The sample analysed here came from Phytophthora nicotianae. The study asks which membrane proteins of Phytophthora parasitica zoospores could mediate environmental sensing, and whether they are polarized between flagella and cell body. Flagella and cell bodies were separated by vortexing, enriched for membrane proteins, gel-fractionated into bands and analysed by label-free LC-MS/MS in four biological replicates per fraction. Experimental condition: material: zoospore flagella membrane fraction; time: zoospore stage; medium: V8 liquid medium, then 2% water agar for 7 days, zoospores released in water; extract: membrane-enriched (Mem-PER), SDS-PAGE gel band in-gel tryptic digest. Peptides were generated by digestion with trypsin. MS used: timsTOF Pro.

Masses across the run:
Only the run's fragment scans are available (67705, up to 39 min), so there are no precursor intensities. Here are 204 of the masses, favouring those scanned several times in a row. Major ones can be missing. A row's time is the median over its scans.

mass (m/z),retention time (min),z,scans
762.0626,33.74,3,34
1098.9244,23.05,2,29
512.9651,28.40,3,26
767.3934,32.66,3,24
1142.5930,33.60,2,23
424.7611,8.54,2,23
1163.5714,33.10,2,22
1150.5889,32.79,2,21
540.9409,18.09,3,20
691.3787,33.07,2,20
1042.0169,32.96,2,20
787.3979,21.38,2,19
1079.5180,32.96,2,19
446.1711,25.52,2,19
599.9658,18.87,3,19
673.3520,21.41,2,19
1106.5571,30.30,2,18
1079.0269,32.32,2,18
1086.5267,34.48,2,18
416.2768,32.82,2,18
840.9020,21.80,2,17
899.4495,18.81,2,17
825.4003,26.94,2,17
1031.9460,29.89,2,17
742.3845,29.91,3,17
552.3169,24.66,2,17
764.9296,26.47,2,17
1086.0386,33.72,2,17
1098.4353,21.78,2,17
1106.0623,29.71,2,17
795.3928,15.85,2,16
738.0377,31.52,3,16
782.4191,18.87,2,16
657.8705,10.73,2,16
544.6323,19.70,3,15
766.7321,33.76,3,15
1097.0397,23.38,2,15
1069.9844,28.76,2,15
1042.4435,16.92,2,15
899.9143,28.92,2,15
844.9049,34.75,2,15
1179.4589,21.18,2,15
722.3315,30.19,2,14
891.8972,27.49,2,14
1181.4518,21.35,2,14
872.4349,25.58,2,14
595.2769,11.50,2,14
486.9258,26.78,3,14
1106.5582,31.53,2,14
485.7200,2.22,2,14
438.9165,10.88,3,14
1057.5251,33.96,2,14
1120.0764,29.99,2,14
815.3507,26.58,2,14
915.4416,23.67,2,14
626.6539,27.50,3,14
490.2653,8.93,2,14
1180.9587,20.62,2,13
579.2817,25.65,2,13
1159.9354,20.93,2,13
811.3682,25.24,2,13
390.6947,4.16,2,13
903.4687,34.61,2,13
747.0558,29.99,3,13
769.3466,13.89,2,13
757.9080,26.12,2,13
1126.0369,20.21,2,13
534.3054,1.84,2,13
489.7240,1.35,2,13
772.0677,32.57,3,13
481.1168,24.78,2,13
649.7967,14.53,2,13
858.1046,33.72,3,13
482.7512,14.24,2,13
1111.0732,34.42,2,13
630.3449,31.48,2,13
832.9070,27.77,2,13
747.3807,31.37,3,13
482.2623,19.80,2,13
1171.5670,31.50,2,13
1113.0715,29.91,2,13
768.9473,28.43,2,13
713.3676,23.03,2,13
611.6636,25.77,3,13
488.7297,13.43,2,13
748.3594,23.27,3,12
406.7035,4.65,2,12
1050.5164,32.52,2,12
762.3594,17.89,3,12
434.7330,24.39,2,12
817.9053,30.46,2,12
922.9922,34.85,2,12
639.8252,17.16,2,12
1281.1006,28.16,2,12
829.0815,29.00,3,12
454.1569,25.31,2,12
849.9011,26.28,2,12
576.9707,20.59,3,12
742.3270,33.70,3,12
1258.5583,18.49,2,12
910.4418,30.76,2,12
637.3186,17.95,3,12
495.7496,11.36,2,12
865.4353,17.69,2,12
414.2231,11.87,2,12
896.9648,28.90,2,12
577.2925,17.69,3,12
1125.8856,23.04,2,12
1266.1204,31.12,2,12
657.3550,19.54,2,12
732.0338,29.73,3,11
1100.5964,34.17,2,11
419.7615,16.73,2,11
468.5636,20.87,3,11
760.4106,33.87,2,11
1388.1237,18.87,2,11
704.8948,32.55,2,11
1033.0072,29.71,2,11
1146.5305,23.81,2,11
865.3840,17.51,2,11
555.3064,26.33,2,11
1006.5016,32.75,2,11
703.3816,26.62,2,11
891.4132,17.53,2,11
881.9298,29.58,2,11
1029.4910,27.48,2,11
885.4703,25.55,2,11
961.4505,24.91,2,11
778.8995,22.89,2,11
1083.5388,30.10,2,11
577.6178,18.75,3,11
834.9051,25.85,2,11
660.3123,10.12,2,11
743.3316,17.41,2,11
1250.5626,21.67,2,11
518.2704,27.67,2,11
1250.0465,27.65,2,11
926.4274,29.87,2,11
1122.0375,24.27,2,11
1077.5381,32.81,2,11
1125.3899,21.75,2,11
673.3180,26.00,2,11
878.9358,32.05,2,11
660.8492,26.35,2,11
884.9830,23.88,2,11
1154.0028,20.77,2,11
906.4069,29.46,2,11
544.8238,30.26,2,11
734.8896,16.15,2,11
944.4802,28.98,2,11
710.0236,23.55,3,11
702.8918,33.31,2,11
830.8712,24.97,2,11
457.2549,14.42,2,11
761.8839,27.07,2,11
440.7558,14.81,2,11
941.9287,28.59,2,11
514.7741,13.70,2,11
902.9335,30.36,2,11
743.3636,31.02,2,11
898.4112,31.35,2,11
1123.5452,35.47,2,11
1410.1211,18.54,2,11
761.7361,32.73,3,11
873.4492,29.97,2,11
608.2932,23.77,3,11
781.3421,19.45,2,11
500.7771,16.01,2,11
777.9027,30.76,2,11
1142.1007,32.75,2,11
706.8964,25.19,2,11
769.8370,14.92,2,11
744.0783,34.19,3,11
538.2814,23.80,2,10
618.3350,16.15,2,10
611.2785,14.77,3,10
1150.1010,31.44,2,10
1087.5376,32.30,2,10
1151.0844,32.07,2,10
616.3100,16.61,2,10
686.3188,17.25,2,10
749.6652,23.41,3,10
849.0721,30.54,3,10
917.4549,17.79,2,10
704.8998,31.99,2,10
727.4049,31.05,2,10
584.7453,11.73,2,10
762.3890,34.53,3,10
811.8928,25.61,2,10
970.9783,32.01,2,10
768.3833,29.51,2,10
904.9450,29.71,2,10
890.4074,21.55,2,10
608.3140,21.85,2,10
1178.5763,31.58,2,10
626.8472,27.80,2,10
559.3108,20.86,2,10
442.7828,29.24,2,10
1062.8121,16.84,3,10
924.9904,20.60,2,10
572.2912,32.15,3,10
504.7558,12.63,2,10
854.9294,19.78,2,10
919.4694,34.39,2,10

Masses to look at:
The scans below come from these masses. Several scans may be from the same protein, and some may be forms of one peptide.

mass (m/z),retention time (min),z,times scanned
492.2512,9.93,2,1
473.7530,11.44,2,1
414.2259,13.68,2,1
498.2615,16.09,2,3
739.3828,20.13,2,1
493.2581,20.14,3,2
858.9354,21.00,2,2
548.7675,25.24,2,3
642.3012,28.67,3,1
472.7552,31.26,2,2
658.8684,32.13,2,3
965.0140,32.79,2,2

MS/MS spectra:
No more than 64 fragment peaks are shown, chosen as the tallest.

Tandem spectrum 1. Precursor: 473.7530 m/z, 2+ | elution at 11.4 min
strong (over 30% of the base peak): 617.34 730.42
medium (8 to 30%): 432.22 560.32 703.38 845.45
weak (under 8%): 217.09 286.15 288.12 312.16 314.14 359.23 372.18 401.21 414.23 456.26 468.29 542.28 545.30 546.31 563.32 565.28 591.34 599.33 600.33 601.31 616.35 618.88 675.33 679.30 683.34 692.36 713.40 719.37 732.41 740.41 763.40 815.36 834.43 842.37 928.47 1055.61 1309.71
Ion assignments: 432.22: y3, 545.30: y4, 616.35: y5, 703.38: y6, 401.21: b4, 286.15: y2-NH3, 312.16: b3-H2O
Peptide matches:
#1 ELSAIEQR selected as M+1 98%
From: Sperm receptor for egg jelly (AM587_10008476, A0A0W8CH67)

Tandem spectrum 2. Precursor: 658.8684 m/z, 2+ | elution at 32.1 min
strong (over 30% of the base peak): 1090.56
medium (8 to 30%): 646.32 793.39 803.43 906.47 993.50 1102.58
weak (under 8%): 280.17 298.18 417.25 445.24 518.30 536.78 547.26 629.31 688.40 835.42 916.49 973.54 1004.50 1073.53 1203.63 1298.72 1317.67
Ion assignments: 547.26: y4, 646.32: y5, 793.39: y6, 906.47: y7, 993.50: y8, 1090.56: y9, 1203.63: y10, 1073.53: y9-NH3, 536.78: y9-H2O^2+, 280.17: internal IPS-H2O, 298.18: internal IPS, 445.24: internal PSLF
Peptide matches:
#1 LIPSLFVENER 99%
From: Phosphatidylserine decarboxylase proenzyme, mitochondrial (L914_05747, W2NNP7)

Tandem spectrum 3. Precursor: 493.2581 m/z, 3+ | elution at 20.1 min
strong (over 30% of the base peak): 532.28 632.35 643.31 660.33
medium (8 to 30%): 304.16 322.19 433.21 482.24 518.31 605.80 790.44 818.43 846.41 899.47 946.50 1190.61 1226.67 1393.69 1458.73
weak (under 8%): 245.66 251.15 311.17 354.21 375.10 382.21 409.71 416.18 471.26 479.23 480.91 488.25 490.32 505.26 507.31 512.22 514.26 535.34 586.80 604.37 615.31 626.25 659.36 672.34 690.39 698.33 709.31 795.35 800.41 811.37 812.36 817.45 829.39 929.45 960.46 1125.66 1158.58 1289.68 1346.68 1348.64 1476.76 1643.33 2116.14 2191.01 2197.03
Ion assignments: 304.16: y2, 433.21: y3, 532.28: y4, 660.33: y5, 846.41: y6, 960.46: y7, 251.15: b2, 322.19: b3, 518.31: b5, 632.35: b6, 818.43: b7, 946.50: b8, 416.18: y3-NH3, 514.26: y4-H2O, 643.31: y5-NH3, 829.39: y6-NH3, 605.80: y10-NH3^2+, 490.32: a5, 790.44: a7, 382.21: internal APVN
Peptide matches:
#1 IHAPVNWQVEER 99%
From: Phosphatidylserine decarboxylase proenzyme, mitochondrial (L914_05747, W2NNP7)

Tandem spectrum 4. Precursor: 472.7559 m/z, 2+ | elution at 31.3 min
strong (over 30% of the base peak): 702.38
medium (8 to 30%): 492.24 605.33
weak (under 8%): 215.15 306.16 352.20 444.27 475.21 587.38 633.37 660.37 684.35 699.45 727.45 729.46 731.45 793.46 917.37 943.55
Ion assignments: 306.16: y2, 492.24: y3, 605.33: y4, 702.38: y5, 475.21: y3-NH3
Peptide matches:
#1 ELPLWMR 99%
From: Phosphatidylserine decarboxylase proenzyme, mitochondrial (L914_05747, W2NNP7)

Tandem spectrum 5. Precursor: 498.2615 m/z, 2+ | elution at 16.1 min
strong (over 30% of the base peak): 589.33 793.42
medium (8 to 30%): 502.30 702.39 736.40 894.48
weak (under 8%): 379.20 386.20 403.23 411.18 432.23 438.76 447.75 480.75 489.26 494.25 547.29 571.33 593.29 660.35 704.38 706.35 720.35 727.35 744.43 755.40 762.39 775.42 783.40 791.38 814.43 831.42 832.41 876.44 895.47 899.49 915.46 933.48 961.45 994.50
Ion assignments: 403.23: y3, 502.30: y4, 589.33: y5, 736.40: y6, 793.42: y7, 894.48: y8, 593.29: b6, 386.20: y3-NH3, 571.33: y5-H2O, 775.42: y7-H2O, 489.26: precursor-H2O^2+
Peptide matches:
#1 TTGFSVVER 99%
From: Sperm receptor for egg jelly (AM587_10008476, A0A0W8CH67)

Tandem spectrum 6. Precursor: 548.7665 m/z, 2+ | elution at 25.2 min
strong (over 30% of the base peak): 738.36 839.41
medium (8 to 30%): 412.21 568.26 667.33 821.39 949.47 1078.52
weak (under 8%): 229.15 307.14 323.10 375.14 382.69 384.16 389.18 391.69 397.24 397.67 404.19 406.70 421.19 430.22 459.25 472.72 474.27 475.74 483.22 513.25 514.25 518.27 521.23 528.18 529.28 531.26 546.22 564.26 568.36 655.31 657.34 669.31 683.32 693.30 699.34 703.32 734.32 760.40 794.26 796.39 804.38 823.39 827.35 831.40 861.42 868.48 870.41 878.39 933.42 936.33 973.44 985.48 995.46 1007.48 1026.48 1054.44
Ion assignments: 307.14: y2, 421.19: y3, 568.26: y4, 667.33: y5, 738.36: y6, 839.41: y7, 513.25: y8^2+, 430.22: b4, 529.28: b5, 821.39: y7-H2O, 1007.48: y8-H2O
Peptide matches:
#1 AWTAVFNC(+57.02)K 99%
From: Phosphatidylserine decarboxylase proenzyme, mitochondrial (L914_05747, W2NNP7)

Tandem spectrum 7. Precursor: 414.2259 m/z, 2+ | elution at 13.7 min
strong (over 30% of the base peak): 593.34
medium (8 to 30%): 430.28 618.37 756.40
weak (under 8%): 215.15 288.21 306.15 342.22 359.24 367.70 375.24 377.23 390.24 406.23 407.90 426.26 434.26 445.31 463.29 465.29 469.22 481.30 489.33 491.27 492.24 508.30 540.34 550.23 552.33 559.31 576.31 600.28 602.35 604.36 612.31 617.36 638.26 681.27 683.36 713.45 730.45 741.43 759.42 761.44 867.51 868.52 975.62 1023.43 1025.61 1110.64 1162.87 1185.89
Ion assignments: 359.24: y3, 430.28: y4, 593.34: y5, 756.40: y6, 342.22: y3-NH3, 576.31: y5-NH3, 306.15: internal YAA
Peptide matches:
#1 AYYAALR 95%
From: 60S ribosomal protein L36 (AM587_10011527, W2P1E5)

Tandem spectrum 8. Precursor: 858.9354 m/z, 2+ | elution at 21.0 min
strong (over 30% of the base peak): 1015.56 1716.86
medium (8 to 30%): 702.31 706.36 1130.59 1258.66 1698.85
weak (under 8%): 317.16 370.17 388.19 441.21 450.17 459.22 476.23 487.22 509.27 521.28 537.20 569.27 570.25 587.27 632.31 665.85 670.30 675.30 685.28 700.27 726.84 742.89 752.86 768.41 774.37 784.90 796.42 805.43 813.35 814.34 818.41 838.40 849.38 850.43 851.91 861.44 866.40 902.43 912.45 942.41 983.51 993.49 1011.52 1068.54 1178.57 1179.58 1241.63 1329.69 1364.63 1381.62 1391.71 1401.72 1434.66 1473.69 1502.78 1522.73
Ion assignments: 521.28: y4, 706.36: y6, 805.43: y7, 1015.56: y9, 1130.59: y10, 1258.66: y11, 1329.69: y12, 388.19: b4, 459.22: b5, 702.31: b7, 912.45: b9, 1011.52: b10, 1068.54: b11, 632.31: y5-NH3, 1241.63: y11-NH3, 742.89: y14-NH3^2+, 370.17: b4-H2O, 441.21: b5-H2O, 569.27: b6-H2O, 570.25: b6-NH3, 685.28: b7-NH3, 1178.57: b12-H2O, 1179.58: b12-NH3, 850.43: precursor-NH3^2+
Peptide matches:
#1 TNTAAQDPLVGQC(+57.02)ITK 99%
From: Phosphatidylserine decarboxylase proenzyme, mitochondrial (L914_05747, W2NNP7)

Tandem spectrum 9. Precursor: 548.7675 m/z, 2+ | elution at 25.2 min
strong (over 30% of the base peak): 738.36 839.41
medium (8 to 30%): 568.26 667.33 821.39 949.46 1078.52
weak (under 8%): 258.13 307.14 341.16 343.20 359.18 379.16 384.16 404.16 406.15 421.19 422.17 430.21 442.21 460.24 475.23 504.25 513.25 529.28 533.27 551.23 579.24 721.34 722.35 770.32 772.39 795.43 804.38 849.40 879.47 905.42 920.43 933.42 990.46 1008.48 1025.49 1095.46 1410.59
Same precursor as scan 6 and at about the same time. The peaks in common include scan 6's b5, y2, y3, y4, y5, y6, y7 and y8^2+.
Ion assignments: 307.14: y2, 421.19: y3, 568.26: y4, 667.33: y5, 738.36: y6, 839.41: y7, 1025.49: y8, 513.25: y8^2+, 359.18: b3, 430.21: b4, 529.28: b5, 404.16: y3-NH3, 551.23: y4-NH3, 721.34: y6-NH3, 821.39: y7-H2O, 1008.48: y8-NH3, 504.25: y8-H2O^2+, 341.16: b3-H2O, 772.39: b7-H2O
Peptide matches:
#1 AWTAVFNC(+57.02)K 99%
From: Phosphatidylserine decarboxylase proenzyme, mitochondrial (L914_05747, W2NNP7)

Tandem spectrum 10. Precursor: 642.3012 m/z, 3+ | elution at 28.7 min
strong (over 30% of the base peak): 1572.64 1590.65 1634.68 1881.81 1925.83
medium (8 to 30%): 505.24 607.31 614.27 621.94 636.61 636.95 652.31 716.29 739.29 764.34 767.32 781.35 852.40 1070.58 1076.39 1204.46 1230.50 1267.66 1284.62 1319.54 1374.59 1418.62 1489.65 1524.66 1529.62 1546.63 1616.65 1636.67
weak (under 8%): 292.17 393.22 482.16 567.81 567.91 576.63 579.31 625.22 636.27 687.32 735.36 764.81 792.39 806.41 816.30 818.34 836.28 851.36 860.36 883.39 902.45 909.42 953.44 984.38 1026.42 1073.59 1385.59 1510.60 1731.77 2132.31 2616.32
Ion assignments: no ion series assigned
Peptide matches: no peptide assigned

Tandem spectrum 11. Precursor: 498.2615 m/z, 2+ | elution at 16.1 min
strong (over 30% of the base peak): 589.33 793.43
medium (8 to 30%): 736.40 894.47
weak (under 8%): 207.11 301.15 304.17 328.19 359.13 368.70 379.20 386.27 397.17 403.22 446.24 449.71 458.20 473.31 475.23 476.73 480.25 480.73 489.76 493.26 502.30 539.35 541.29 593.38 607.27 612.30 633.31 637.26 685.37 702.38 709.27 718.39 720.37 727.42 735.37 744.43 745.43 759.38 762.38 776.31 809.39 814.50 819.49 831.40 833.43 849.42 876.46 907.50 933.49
The same precursor as scan 5 and at about the same time. Recurring here: scan 5's y3, y4, y5, y6, y7 and y8.
Ion assignments: 403.22: y3, 502.30: y4, 589.33: y5, 736.40: y6, 368.70: y6^2+, 793.43: y7, 894.47: y8, 718.39: y6-H2O, 876.46: y8-H2O
Peptide matches:
#1 TTGFSVVER 99%
From: Sperm receptor for egg jelly (AM587_10008476, A0A0W8CH67)

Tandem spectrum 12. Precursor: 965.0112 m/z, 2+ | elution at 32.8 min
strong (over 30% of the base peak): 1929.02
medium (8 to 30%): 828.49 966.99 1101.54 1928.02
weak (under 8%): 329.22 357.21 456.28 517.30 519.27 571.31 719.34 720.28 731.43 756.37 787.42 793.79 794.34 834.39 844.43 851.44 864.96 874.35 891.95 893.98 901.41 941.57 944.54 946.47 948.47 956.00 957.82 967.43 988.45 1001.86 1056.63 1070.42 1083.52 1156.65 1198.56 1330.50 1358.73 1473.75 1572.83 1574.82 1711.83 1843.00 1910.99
Ion assignments: 517.30: y4, 731.43: y6, 828.49: y7, 941.57: y8, 1156.65: y10, 1358.73: y12, 1473.75: y13, 1572.83: y14, 864.96: y16^2+, 357.21: b4, 456.28: b5, 571.31: b6, 988.45: b10, 1101.54: b11, 1083.52: b11-H2O, 329.22: a4, 956.00: precursor-H2O^2+, 1929.02: precursor
Peptide matches:
#1 SIGVVDDSTNIPTLEQIK 99%
From: Phosphatidylserine decarboxylase proenzyme, mitochondrial (L914_05747, W2NNP7)

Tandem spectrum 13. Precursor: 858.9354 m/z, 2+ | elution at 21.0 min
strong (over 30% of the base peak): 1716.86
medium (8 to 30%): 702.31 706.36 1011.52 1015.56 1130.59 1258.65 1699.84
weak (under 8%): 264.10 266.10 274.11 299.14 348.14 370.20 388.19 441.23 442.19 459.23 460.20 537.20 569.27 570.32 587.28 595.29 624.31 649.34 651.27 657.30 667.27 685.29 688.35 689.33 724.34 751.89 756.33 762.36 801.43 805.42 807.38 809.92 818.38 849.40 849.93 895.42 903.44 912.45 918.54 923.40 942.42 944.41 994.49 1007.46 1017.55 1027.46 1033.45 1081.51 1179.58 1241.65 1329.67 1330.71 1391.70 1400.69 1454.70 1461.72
The same precursor as scan 8 and at about the same time. The peaks in common include scan 8's b9, b10, y6, y7, y9, y10, y11 and y12.
Ion assignments: 649.34: y5, 706.36: y6, 805.42: y7, 1015.56: y9, 1130.59: y10, 1258.65: y11, 1329.67: y12, 388.19: b4, 587.28: b6, 702.31: b7, 912.45: b9, 1011.52: b10, 688.35: y6-H2O, 689.33: y6-NH3, 299.14: b3-H2O, 442.19: b5-NH3, 569.27: b6-H2O, 685.29: b7-NH3, 895.42: b9-NH3, 994.49: b10-NH3, 1179.58: b12-NH3, 849.93: precursor-H2O^2+, 1716.86: precursor
Peptide matches:
#1 TNTAAQDPLVGQC(+57.02)ITK 90%
From: Phosphatidylserine decarboxylase proenzyme, mitochondrial (L914_05747, W2NNP7)

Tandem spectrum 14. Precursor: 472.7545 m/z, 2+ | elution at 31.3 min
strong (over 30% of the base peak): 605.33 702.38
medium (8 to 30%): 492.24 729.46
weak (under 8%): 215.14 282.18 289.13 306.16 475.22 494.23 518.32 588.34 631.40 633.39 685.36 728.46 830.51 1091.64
The same precursor as scan 4 and at about the same time. The peaks in common include scan 4's y2, y3, y4 and y5.
Ion assignments: 306.16: y2, 492.24: y3, 605.33: y4, 702.38: y5, 289.13: y2-NH3, 475.22: y3-NH3, 685.36: y5-NH3, 215.14: a2
Peptide matches:
#1 ELPLWMR 99%
From: Phosphatidylserine decarboxylase proenzyme, mitochondrial (L914_05747, W2NNP7)

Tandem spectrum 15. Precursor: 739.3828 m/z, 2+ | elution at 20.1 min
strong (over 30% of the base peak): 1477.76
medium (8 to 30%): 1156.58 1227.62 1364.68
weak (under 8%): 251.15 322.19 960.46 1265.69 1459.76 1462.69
The same neutral mass as scan 3, at another charge and at about the same time. The peaks in common include that scan's b2, b3 and y7.
Ion assignments: 960.46: y7, 1156.58: y9, 1227.62: y10, 1364.68: y11, 251.15: b2, 322.19: b3, 1477.76: precursor
Peptide matches:
#1 IHAPVNWQVEER 90%
From: Phosphatidylserine decarboxylase proenzyme, mitochondrial (L914_05747, W2NNP7)

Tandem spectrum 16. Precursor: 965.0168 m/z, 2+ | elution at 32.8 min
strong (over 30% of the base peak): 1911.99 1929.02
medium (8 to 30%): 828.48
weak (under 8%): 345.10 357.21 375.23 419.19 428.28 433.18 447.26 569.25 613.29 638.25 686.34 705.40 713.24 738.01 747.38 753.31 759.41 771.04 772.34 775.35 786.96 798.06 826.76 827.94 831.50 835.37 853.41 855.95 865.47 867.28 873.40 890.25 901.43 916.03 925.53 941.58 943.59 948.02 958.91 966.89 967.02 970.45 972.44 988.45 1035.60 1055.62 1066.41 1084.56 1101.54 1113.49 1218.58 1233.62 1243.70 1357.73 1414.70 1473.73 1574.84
The same precursor as scan 12 and at about the same time. Shared peaks include that scan's b4, b10, b11, y7, y8 and y13.
Ion assignments: 828.48: y7, 941.58: y8, 1055.62: y9, 1243.70: y11, 1473.73: y13, 357.21: b4, 686.34: b7, 988.45: b10, 1101.54: b11, 827.94: y15-NH3^2+, 855.95: y16-H2O^2+, 970.45: b10-H2O, 1929.02: precursor
Peptide matches:
#1 SIGVVDDSTNIPTLEQIK 90%
From: Phosphatidylserine decarboxylase proenzyme, mitochondrial (L914_05747, W2NNP7)

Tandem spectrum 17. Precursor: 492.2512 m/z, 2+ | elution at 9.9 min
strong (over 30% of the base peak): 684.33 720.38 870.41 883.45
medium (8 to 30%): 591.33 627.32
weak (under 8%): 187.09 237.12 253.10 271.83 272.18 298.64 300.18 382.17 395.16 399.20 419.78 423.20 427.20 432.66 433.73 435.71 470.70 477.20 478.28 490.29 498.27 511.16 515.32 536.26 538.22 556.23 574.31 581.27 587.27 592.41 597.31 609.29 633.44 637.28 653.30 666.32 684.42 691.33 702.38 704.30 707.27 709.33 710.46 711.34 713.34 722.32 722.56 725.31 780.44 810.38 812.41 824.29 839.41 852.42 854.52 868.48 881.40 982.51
Ion assignments: 399.20: y3, 498.27: y4, 627.32: y5, 684.33: y6, 870.41: y7, 435.71: y7^2+, 300.18: b2, 382.17: y3-NH3, 609.29: y5-H2O, 666.32: y6-H2O, 852.42: y7-H2O, 427.20: y7-NH3^2+, 272.18: a2, 253.10: internal HD
Peptide matches:
#1 LWGEVHDK 99%
From: Phosphatidylserine decarboxylase proenzyme, mitochondrial (L914_05747, W2NNP7)

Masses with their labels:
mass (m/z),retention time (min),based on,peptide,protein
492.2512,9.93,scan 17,LWGEVHDK,"Phosphatidylserine decarboxylase proenzyme, mitochondrial (W2NNP7)"
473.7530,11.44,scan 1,ELSAIEQR selected as M+1,Sperm receptor for egg jelly (A0A0W8CH67)
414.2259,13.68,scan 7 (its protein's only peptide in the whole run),AYYAALR,60S ribosomal protein L36 (W2P1E5) (rests on one peptide)
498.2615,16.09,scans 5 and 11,TTGFSVVER,Sperm receptor for egg jelly (A0A0W8CH67)
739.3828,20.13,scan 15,IHAPVNWQVEER,"Phosphatidylserine decarboxylase proenzyme, mitochondrial (W2NNP7)"
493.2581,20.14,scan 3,IHAPVNWQVEER,"Phosphatidylserine decarboxylase proenzyme, mitochondrial (W2NNP7)"
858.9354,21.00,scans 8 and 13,TNTAAQDPLVGQC(+57.02)ITK,"Phosphatidylserine decarboxylase proenzyme, mitochondrial (W2NNP7)"
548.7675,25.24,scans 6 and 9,AWTAVFNC(+57.02)K,"Phosphatidylserine decarboxylase proenzyme, mitochondrial (W2NNP7)"
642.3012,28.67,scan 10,unknown,-
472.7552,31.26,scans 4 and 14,ELPLWMR,"Phosphatidylserine decarboxylase proenzyme, mitochondrial (W2NNP7)"
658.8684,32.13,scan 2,LIPSLFVENER,"Phosphatidylserine decarboxylase proenzyme, mitochondrial (W2NNP7)"
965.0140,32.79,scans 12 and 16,SIGVVDDSTNIPTLEQIK,"Phosphatidylserine decarboxylase proenzyme, mitochondrial (W2NNP7)"

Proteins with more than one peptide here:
- Scans 1, 5 and 11: 2 peptides of Sperm receptor for egg jelly (AM587_10008476, A0A0W8CH67). These scans cover residues 4786-4793 and 6263-6271 of its 7066 residues.
- Scans 2, 3, 4, 6, 8, 9, 12, 13, 14, 15, 16 and 17: 7 peptides of Phosphatidylserine decarboxylase proenzyme, mitochondrial (L914_05747, W2NNP7). These scans cover residues 121-135, 141-149, 195-212, 256-267, 284-294 and 329-344 of its 397 residues.